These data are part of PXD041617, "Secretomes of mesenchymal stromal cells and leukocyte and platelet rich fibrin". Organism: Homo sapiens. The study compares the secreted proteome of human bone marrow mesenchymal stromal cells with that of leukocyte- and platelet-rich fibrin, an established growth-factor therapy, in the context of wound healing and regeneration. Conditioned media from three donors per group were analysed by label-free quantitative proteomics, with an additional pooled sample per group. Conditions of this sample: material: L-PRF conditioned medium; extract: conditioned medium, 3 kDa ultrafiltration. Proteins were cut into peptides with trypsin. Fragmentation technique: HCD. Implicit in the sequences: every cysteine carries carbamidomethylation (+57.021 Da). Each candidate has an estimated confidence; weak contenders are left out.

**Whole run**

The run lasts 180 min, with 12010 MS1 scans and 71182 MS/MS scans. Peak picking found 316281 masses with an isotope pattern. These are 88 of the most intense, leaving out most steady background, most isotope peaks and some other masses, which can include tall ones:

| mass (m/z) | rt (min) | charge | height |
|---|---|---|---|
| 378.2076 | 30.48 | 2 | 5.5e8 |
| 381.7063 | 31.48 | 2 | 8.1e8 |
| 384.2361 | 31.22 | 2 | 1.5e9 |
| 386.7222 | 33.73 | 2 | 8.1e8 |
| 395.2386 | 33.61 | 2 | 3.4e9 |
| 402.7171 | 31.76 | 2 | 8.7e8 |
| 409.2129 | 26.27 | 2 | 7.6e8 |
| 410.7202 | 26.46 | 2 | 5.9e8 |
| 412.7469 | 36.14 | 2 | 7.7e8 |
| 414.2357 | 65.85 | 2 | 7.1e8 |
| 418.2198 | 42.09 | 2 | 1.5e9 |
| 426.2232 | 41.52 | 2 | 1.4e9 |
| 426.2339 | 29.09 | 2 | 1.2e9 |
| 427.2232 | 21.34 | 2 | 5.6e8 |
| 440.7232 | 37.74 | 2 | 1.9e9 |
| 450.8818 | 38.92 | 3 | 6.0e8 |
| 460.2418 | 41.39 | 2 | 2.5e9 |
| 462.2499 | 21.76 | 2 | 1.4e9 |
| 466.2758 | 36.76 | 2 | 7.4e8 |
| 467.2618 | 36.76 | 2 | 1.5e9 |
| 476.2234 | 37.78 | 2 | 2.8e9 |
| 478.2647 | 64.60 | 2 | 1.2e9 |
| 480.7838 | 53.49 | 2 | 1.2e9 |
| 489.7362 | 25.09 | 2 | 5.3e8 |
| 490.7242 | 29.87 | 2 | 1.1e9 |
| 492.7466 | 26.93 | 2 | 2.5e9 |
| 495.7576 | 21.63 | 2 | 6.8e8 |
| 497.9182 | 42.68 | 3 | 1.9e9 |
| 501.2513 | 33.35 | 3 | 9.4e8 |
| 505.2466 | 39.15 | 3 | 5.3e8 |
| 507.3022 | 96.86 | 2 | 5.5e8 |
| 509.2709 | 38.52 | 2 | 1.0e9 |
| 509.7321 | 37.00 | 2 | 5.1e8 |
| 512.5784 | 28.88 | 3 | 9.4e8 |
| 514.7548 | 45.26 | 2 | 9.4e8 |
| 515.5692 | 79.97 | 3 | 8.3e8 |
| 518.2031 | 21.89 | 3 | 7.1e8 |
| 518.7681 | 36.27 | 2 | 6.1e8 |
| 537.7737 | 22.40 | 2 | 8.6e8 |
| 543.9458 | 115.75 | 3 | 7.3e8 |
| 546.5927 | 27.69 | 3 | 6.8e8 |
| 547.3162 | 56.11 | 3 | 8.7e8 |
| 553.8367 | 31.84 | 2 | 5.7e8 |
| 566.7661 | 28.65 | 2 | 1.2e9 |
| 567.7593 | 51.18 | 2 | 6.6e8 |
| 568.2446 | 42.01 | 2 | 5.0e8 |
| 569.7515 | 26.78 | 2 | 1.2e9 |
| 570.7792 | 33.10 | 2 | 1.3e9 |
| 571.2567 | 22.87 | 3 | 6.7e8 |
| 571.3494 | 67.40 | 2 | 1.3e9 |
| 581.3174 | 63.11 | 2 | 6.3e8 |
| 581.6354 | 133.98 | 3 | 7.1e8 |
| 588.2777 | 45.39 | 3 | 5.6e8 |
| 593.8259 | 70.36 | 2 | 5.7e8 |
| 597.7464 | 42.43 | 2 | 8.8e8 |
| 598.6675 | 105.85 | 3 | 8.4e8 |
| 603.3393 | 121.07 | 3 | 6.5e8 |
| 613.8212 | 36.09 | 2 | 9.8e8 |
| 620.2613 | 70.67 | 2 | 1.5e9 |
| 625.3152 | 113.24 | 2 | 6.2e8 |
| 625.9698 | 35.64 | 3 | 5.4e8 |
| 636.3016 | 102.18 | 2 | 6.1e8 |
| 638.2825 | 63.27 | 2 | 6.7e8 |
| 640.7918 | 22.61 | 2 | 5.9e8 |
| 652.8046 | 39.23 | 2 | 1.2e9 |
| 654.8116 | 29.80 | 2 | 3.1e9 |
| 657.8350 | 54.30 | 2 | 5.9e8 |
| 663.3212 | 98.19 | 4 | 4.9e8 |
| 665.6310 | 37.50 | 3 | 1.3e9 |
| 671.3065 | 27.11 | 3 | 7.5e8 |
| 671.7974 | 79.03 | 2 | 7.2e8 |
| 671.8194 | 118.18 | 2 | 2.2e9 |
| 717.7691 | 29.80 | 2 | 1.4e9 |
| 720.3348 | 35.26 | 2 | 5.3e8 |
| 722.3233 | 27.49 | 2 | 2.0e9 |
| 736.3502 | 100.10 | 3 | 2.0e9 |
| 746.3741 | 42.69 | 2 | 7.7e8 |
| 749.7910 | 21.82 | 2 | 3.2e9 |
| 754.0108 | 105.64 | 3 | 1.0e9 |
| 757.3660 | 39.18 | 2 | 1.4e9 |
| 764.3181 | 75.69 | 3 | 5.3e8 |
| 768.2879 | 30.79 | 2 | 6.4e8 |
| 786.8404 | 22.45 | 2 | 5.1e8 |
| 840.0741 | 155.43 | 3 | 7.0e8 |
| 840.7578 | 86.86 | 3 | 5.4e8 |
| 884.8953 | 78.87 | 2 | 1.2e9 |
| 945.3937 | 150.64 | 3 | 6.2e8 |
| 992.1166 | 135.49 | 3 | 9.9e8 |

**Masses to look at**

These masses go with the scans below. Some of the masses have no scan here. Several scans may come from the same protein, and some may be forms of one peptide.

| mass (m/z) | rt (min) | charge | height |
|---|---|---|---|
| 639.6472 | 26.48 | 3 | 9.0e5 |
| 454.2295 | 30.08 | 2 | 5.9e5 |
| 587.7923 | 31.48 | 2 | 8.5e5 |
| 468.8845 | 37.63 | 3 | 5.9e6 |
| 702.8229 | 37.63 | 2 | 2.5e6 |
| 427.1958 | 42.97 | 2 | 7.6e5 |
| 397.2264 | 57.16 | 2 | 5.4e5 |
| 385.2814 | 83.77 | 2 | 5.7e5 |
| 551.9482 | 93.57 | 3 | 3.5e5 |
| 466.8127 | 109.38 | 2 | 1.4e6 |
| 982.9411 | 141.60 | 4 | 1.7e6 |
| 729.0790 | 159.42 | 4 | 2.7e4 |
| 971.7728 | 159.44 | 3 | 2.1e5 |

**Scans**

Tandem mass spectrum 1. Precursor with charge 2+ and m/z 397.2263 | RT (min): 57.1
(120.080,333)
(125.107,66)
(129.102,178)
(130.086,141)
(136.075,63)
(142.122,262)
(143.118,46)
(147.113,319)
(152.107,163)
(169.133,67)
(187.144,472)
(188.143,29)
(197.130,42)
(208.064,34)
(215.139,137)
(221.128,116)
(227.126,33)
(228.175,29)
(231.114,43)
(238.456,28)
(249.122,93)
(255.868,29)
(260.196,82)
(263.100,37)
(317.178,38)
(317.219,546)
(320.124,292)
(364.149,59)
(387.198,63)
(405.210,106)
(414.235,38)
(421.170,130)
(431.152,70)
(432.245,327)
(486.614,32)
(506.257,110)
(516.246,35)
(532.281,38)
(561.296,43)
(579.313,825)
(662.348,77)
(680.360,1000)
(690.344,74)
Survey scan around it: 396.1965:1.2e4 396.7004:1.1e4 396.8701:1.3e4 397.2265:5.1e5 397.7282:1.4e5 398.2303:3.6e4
What it could be:
#1 LTFDGLK (prob. 0.99)
From: von Willebrand factor (VWF, P04275)
Fragment annotation: 147.113 y(1); 260.196 y(2); 317.219 y(3); 432.245 y(4); 579.313 y(5); 680.360 y(6); 215.139 b(2); 129.102 y(1)-H2O; 130.086 y(1)-NH3; 414.235 y(4)-H2O; 561.296 y(5)-H2O; 662.348 y(6)-H2O; 197.130 b(2)-H2O; 516.246 b(5)-H2O; 187.144 a(2); 221.128 internal TF-CO; 231.114 internal TF-H2O; 249.122 internal TF; 263.100 internal FD; 320.124 internal FDG; 364.149 internal TFD; 421.170 internal TFDG; 120.080 immonium F

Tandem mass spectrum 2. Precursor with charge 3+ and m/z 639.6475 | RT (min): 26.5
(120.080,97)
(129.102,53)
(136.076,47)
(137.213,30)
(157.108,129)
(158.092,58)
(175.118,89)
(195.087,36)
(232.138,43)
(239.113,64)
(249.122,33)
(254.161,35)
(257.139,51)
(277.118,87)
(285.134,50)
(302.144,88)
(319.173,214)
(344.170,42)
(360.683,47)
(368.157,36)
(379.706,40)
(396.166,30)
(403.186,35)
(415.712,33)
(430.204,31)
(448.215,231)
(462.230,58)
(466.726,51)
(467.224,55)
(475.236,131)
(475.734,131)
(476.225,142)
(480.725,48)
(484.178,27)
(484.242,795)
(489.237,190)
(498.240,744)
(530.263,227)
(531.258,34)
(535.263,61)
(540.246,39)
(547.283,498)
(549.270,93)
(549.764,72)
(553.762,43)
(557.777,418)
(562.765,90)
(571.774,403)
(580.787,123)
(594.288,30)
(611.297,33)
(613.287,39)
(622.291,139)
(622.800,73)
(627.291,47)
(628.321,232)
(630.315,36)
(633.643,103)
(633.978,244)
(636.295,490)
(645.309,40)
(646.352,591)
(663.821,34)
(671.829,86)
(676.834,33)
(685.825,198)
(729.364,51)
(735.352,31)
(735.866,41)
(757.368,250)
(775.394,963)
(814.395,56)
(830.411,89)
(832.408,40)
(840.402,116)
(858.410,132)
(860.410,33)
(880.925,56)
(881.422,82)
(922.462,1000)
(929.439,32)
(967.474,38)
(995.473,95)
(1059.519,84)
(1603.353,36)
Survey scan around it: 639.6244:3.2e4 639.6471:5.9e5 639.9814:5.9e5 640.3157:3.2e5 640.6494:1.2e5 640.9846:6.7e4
What it could be:
#1 RPMKDETHFEVVESGR (prob. 0.99)
From: von Willebrand factor (VWF, P04275)
Fragment annotation: 175.118 y(1); 232.138 y(2); 319.173 y(3); 448.215 y(4); 547.283 y(5); 646.352 y(6); 775.394 y(7); 922.462 y(8); 1059.519 y(9); 530.263 y(9)++; 580.787 y(10)++; 645.309 y(11)++; 880.925 y(15)++; 254.161 b(2); 628.321 b(5); 757.368 b(6); 858.410 b(7); 995.473 b(8); 498.240 b(8)++; 571.774 b(9)++; 636.295 b(10)++; 685.825 b(11)++; 157.108 y(1)-H2O; 158.092 y(1)-NH3; 302.144 y(3)-NH3; 430.204 y(4)-H2O; 611.297 b(5)-NH3; 840.402 b(7)-H2O; 489.237 b(8)-H2O++; 562.765 b(9)-H2O++; 627.291 b(10)-H2O++; 967.474 a(8); 633.643 prec-H2O+++; 239.113 internal TH; 249.122 internal FE-CO; 257.139 internal HF-CO; 277.118 internal FE; 285.134 internal HF; 368.157 internal ETH; 120.080 immonium F; 881.422 y(15)++ isotope

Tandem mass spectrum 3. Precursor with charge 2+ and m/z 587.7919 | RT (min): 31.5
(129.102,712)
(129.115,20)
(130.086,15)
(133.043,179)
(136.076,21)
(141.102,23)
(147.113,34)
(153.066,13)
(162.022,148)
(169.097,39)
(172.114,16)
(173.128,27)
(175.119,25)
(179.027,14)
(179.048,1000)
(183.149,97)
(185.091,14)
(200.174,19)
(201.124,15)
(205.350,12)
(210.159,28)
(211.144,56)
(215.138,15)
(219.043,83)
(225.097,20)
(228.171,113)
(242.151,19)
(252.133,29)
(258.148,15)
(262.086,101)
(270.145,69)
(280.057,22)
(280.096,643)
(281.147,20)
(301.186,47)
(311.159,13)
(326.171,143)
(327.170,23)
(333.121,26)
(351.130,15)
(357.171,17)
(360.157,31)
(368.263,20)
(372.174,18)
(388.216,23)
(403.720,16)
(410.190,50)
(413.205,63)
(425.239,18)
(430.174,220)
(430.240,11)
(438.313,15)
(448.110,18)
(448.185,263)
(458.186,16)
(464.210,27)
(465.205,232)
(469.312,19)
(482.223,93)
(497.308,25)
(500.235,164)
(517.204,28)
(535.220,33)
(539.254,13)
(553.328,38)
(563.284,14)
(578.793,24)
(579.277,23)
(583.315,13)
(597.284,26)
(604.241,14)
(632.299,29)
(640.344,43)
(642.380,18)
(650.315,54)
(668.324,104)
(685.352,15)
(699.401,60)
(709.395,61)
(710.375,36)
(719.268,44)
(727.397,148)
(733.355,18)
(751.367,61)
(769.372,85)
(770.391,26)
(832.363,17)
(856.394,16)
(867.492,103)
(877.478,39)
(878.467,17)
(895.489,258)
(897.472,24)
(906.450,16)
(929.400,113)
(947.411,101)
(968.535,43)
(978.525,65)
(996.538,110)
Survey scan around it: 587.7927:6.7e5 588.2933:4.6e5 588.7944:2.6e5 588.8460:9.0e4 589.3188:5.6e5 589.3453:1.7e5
What it could be:
#1 KVPLDSSPATC (prob. 0.99)
From: von Willebrand factor (VWF, P04275)
Fragment annotation: 179.048 y(1); 280.096 y(2); 351.130 y(3); 448.185 y(4); 535.220 y(5); 947.411 y(9); 228.171 b(2); 438.313 b(4); 553.328 b(5); 727.397 b(7); 895.489 b(9); 996.538 b(10); 262.086 y(2)-H2O; 333.121 y(3)-H2O; 430.174 y(4)-H2O; 517.204 y(5)-H2O; 604.241 y(6)-H2O; 719.268 y(7)-H2O; 929.400 y(9)-H2O; 210.159 b(2)-H2O; 211.144 b(2)-NH3; 709.395 b(7)-H2O; 710.375 b(7)-NH3; 403.720 b(8)-H2O++; 877.478 b(9)-H2O; 878.467 b(9)-NH3; 978.525 b(10)-H2O; 200.174 a(2); 699.401 a(7); 867.492 a(9); 968.535 a(10); 578.793 prec-H2O++; 579.277 prec-NH3++; 141.102 internal PA-CO; 169.097 internal PA; 185.091 internal SP; 252.133 internal PAT-H2O; 270.145 internal PAT; 326.171 internal PLD; 413.205 internal PLDS; 425.239 internal VPLD; 500.235 internal PLDSS; 597.284 internal PLDSSP; 133.043 immonium C(cam)

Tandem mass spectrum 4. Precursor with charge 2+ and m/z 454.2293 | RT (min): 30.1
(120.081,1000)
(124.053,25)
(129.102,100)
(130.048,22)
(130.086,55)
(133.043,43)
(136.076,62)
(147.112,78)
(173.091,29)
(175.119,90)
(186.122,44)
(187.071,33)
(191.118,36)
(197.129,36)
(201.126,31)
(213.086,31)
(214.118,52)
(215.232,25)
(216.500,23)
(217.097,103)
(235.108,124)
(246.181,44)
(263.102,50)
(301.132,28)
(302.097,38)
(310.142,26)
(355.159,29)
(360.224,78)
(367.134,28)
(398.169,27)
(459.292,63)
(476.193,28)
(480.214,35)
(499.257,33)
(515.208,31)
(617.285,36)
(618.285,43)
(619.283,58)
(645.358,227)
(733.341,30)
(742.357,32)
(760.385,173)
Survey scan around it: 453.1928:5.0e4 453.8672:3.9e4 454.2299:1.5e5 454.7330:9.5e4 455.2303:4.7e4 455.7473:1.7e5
What it could be:
#1 FDGEVNVK (prob. 0.99)
From: von Willebrand factor (VWF, P04275)
Fragment annotation: 147.112 y(1); 246.181 y(2); 360.224 y(3); 459.292 y(4); 645.358 y(6); 760.385 y(7); 263.102 b(2); 129.102 y(1)-H2O; 130.086 y(1)-NH3; 235.108 a(2); 186.122 internal VN-CO; 187.071 internal GE; 214.118 internal VN; 302.097 internal DGE; 120.081 immonium F

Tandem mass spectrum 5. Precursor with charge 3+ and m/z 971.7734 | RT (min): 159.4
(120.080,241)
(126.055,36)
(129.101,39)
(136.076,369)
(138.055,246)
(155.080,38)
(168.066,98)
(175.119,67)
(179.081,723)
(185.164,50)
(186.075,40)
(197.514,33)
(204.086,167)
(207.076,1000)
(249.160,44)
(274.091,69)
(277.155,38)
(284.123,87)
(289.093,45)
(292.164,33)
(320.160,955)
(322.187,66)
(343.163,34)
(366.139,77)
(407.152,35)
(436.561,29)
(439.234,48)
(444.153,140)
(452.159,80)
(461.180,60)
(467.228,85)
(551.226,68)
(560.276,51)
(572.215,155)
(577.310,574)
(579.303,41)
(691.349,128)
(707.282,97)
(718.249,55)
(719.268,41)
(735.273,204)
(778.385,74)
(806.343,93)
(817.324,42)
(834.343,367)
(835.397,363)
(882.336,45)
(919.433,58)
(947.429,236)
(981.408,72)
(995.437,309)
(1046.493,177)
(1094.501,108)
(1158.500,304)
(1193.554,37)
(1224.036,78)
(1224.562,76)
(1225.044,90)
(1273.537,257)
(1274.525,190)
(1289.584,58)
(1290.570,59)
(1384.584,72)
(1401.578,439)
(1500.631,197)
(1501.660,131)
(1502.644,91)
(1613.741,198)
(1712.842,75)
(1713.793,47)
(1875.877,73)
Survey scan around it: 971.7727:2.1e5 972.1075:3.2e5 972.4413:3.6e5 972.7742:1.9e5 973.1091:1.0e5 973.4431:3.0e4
What it could be:
#1 [+43.0058]-YLFPGECQYVLVQDYCGSNPGTFR (prob. 0.90)
From: von Willebrand factor (VWF, P04275)
Fragment annotation: 175.119 y(1); 322.187 y(2); 577.310 y(5); 691.349 y(6); 778.385 y(7); 835.397 y(8); 995.437 y(9); 1158.500 y(10); 1273.537 y(11); 1401.578 y(12); 1613.741 y(14); 1875.877 y(16); 1224.036 y(21)++; 207.076 b(1); 320.160 b(2); 467.228 b(3); 560.276 y(5)-NH3; 179.081 a(1); 292.164 a(2); 439.234 a(3); 155.080 internal PG; 284.123 internal PGE; 343.163 internal VQD; 444.153 internal PGEC; 452.159 internal CQY; 551.226 internal CQYV; 572.215 internal PGECQ; 735.273 internal PGECQY; 120.080 immonium F; 136.076 immonium Y

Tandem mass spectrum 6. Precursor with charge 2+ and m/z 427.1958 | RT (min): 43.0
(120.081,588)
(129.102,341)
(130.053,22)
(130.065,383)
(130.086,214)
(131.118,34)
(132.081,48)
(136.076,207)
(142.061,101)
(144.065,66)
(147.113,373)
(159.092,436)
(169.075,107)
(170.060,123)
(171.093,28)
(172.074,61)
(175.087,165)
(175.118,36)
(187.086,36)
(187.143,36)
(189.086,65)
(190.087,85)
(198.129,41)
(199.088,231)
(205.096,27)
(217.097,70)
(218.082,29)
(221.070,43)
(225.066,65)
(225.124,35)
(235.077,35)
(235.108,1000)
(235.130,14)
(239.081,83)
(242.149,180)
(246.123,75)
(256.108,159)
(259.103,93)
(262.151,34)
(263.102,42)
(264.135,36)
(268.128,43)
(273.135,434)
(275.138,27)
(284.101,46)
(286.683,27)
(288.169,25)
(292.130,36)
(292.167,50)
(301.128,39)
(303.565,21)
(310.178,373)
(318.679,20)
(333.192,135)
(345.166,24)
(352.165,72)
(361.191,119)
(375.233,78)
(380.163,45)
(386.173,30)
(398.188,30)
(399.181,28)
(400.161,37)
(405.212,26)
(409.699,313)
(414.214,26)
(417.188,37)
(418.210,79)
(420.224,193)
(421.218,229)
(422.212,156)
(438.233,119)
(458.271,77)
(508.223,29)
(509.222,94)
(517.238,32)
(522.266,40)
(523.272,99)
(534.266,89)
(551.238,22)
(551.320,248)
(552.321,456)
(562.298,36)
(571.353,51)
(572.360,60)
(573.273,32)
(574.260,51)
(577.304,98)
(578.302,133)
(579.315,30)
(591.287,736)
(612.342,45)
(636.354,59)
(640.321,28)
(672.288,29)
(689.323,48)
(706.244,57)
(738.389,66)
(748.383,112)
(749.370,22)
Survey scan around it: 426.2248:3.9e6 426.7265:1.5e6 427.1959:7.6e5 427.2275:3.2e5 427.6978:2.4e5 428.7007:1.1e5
What it could be:
#1 DFGNSWK (prob. 0.98)
From: von Willebrand factor (VWF, P04275) (or a close relative)
Fragment annotation: 147.113 y(1); 333.192 y(2); 420.224 y(3); 534.266 y(4); 591.287 y(5); 263.102 b(2); 129.102 y(1)-H2O; 130.086 y(1)-NH3; 517.238 y(4)-NH3; 573.273 y(5)-H2O; 574.260 y(5)-NH3; 235.108 a(2); 292.130 a(3); 259.103 internal GNS; 120.081 immonium F; 159.092 immonium W

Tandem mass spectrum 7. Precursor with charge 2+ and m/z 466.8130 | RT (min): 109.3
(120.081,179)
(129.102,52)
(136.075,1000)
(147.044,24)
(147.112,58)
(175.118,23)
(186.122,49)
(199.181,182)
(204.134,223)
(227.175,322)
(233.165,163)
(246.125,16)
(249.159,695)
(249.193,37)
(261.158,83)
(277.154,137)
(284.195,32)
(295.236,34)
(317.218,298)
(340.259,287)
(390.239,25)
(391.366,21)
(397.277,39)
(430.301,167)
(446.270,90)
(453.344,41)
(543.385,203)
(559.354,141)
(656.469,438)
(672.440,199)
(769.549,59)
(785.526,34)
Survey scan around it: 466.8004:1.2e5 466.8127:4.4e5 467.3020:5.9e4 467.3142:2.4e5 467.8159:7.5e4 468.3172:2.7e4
What it could be:
#1 YIILLLGK (prob. 0.99)
From: von Willebrand factor (VWF, P04275)
Fragment annotation: 147.112 y(1); 204.134 y(2); 317.218 y(3); 430.301 y(4); 543.385 y(5); 656.469 y(6); 769.549 y(7); 277.154 b(2); 390.239 b(3); 129.102 y(1)-H2O; 186.122 y(2)-H2O; 249.159 a(2); 199.181 internal II-CO; 227.175 internal II; 284.195 internal LLG; 340.259 internal IIL; 397.277 internal LLLG; 453.344 internal IILL; 136.075 immonium Y

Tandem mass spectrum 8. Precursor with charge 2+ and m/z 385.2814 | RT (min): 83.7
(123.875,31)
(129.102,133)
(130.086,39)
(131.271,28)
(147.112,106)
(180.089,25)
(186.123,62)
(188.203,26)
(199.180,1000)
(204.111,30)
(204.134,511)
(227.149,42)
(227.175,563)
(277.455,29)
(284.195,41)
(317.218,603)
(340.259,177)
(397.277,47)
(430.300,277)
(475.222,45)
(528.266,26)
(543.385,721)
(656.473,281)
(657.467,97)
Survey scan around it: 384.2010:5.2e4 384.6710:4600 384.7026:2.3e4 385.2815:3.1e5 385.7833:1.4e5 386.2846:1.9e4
Against scan 7, the neutral mass is about 163.06 Da lighter. Shared peaks include that scan's y(1), y(2), y(3), y(4), y(5) and y(6). Shifted by that mass: scan 7's b(3) to 227.175 (b(2) here).
What it could be:
#1 IILLLGK (prob. 0.99)
From: von Willebrand factor (VWF, P04275) (or a close relative)
Fragment annotation: 147.112 y(1); 204.134 y(2); 317.218 y(3); 430.300 y(4); 543.385 y(5); 656.473 y(6); 227.175 b(2); 340.259 b(3); 129.102 y(1)-H2O; 130.086 y(1)-NH3; 186.123 y(2)-H2O; 199.180 a(2); 284.195 internal LLG; 397.277 internal LLLG

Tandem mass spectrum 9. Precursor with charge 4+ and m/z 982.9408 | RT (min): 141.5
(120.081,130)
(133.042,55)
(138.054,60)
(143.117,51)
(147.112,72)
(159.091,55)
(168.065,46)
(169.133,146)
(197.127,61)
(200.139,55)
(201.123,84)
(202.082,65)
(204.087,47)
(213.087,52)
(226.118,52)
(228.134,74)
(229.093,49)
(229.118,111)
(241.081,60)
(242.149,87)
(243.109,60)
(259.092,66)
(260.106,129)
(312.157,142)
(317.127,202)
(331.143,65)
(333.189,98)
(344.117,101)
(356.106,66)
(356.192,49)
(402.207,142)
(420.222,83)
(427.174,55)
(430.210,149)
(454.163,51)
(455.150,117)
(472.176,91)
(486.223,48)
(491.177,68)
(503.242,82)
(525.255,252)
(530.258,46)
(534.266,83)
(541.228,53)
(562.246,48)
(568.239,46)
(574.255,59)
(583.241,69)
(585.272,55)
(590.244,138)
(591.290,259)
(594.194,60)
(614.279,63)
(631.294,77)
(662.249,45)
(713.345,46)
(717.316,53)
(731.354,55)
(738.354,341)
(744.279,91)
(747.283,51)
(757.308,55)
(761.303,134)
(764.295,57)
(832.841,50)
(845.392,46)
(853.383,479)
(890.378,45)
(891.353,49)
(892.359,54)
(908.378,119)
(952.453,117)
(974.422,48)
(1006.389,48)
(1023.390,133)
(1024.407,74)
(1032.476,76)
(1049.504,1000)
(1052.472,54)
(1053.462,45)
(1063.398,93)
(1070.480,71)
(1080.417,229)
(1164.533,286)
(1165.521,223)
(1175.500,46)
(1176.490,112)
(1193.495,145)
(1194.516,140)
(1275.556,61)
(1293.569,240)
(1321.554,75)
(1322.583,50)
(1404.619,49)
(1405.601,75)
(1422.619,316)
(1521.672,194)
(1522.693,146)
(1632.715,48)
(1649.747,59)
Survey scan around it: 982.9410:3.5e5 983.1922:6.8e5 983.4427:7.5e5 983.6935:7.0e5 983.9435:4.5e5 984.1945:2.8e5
Compared with scan 6, the neutral mass is about 3075.36 Da heavier. Shared peaks include scan 6's y(1), y(2), y(3), y(4) and y(5).
What it could be:
#1 VCGLCGNFDGIQNNDLTSSNLQVEEDPVDFGNSWK (prob. 0.99)
From: von Willebrand factor (VWF, P04275)
Fragment annotation: 147.112 y(1); 333.189 y(2); 420.222 y(3); 534.266 y(4); 591.290 y(5); 738.354 y(6); 853.383 y(7); 952.453 y(8); 1049.504 y(9); 525.255 y(9)++; 1164.533 y(10); 1293.569 y(11); 1422.619 y(12); 1521.672 y(13); 1649.747 y(14); 260.106 b(2); 317.127 b(3); 430.210 b(4); 590.244 b(5); 761.303 b(7); 908.378 b(8); 1023.390 b(9); 1080.417 b(10); 1193.495 b(11); 1321.554 b(12); 402.207 y(3)-H2O; 574.255 y(5)-NH3; 1032.476 y(9)-NH3; 1275.556 y(11)-H2O; 1404.619 y(12)-H2O; 1405.601 y(12)-NH3; 1632.715 y(14)-NH3; 744.279 b(7)-NH3; 890.378 b(8)-H2O; 891.353 b(8)-NH3; 1006.389 b(9)-NH3; 1063.398 b(10)-NH3; 1175.500 b(11)-H2O; 1176.490 b(11)-NH3; 562.246 a(5); 169.133 internal PV-CO; 197.127 internal PV; 200.139 internal NL-CO; 201.123 internal DL-CO; 202.082 internal SN; 213.087 internal DP; 228.134 internal NL; 229.093 internal NN; 229.118 internal DL; 241.081 internal EE-H2O; 242.149 internal IQ; 243.109 internal QN; 259.092 internal EE; 312.157 internal DPV; 331.143 internal CGL; 344.117 internal NND; 356.192 internal IQN; 472.176 internal QNND; 120.081 immonium F; 133.042 immonium C(cam); 159.091 immonium W; 892.359 b(8)-NH3 isotope

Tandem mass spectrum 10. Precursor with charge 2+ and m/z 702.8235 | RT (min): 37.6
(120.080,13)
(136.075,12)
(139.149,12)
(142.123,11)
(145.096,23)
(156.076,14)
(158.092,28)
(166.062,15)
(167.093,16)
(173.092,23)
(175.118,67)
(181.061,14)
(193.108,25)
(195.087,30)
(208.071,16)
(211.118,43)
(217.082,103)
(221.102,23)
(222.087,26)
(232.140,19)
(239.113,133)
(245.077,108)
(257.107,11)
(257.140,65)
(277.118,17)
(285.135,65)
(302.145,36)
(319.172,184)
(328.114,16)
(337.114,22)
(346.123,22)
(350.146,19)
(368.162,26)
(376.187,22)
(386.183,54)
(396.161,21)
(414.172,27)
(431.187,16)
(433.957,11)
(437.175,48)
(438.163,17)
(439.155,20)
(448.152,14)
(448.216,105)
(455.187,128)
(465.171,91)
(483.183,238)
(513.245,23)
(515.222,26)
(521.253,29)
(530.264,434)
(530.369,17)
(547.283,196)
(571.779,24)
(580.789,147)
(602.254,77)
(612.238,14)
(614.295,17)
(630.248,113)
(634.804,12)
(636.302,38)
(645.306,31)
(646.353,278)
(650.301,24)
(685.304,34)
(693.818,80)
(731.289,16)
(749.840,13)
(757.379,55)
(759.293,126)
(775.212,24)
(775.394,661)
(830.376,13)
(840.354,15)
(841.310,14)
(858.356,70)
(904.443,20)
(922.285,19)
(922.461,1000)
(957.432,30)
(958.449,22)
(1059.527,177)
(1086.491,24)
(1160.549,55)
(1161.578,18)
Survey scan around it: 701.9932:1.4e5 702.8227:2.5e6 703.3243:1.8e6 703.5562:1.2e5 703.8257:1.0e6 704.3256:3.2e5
Compared with scan 2, the neutral mass is about 512.29 Da lighter. Shared peaks include scan 2's y(5), y(6), y(7), y(8), y(9), y(9)++, y(10)++ and y(11)++. Shifted by that mass: scan 2's b(6) to 245.077 (b(2) here), b(7) to 346.123 (b(3) here), b(8) to 483.183 (b(4) here).
What it could be:
#1 DETHFEVVESGR (prob. 0.99)
From: von Willebrand factor (VWF, P04275)
Fragment annotation: 175.118 y(1); 232.140 y(2); 319.172 y(3); 448.216 y(4); 547.283 y(5); 646.353 y(6); 775.394 y(7); 922.461 y(8); 1059.527 y(9); 530.264 y(9)++; 580.789 y(10)++; 645.306 y(11)++; 245.077 b(2); 346.123 b(3); 483.183 b(4); 630.248 b(5); 759.293 b(6); 858.356 b(7); 957.432 b(8); 158.092 y(1)-NH3; 302.145 y(3)-NH3; 431.187 y(4)-NH3; 757.379 y(7)-H2O; 904.443 y(8)-H2O; 521.253 y(9)-H2O++; 571.779 y(10)-H2O++; 636.302 y(11)-H2O++; 328.114 b(3)-H2O; 465.171 b(4)-H2O; 612.238 b(5)-H2O; 840.354 b(7)-H2O; 217.082 a(2); 455.187 a(4); 602.254 a(5); 693.818 prec-H2O++; 211.118 internal TH-CO; 221.102 internal TH-H2O; 239.113 internal TH; 257.140 internal HF-CO; 277.118 internal FE; 285.135 internal HF; 376.187 internal FEV; 386.183 internal THF; 513.245 internal HFEV; 515.222 internal ETHF; 120.080 immonium F

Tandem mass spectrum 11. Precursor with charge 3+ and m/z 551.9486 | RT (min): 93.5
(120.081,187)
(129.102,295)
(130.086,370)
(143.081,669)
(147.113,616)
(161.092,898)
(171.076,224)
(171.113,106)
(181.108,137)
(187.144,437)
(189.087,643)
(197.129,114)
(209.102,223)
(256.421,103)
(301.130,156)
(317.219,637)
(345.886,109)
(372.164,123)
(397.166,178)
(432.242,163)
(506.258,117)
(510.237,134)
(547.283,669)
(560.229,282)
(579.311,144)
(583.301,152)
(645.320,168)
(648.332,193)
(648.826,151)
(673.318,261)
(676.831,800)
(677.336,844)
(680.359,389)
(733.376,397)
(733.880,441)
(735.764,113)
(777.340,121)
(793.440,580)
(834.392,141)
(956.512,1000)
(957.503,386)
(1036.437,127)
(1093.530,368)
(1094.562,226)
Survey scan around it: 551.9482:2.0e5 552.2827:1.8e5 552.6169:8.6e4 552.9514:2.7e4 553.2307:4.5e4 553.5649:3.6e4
Against scan 1, this peptide measures about 860.39 Da heavier. Recurring here: that scan's y(1), y(3), y(4), y(5) and y(6).
What it could be:
#1 STIGMAHYLTFDGLK (prob. 0.99)
From: von Willebrand factor (VWF, P04275)
Fragment annotation: 147.113 y(1); 317.219 y(3); 432.242 y(4); 579.311 y(5); 680.359 y(6); 793.440 y(7); 956.512 y(8); 547.283 y(9)++; 648.332 y(11)++; 676.831 y(12)++; 733.376 y(13)++; 189.087 b(2); 129.102 y(1)-H2O; 130.086 y(1)-NH3; 171.076 b(2)-H2O; 161.092 a(2); 171.113 internal IG; 181.108 internal AH-CO; 209.102 internal AH; 301.130 internal HY; 372.164 internal AHY; 397.166 internal GMAH; 120.081 immonium F; 677.336 y(12)++ isotope; 733.880 y(13)++ isotope

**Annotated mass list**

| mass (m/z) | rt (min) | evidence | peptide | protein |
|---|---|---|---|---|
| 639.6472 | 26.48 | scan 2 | RPMKDETHFEVVESGR | VWF |
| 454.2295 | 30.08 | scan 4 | FDGEVNVK | VWF |
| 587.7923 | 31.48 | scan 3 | KVPLDSSPATC | VWF |
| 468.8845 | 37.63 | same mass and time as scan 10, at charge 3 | DETHFEVVESGR | VWF |
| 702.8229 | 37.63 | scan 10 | DETHFEVVESGR | VWF |
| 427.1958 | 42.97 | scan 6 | DFGNSWK | VWF (or a close relative) |
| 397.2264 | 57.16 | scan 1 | LTFDGLK | VWF |
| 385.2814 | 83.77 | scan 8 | IILLLGK | VWF (or a close relative) |
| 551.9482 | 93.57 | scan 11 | STIGMAHYLTFDGLK | VWF |
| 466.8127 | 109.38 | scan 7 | YIILLLGK | VWF |
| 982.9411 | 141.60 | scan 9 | VCGLCGNFDGIQNNDLTSSNLQVEEDPVDFGNSWK | VWF |
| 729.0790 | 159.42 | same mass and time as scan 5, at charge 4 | [+43.0058]-YLFPGECQYVLVQDYCGSNPGTFR | VWF |
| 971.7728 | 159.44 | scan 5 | [+43.0058]-YLFPGECQYVLVQDYCGSNPGTFR | VWF |

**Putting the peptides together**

- Scans 1, 2, 3, 4, 5, 6, 7, 8, 9, 10 and 11: 11 peptides of von Willebrand factor (VWF, P04275). These scans cover residues 868-906, 937-968, 992-1026 and 1036-1046 of its 2813 residues. 2 of the peptides could also come from a close relative.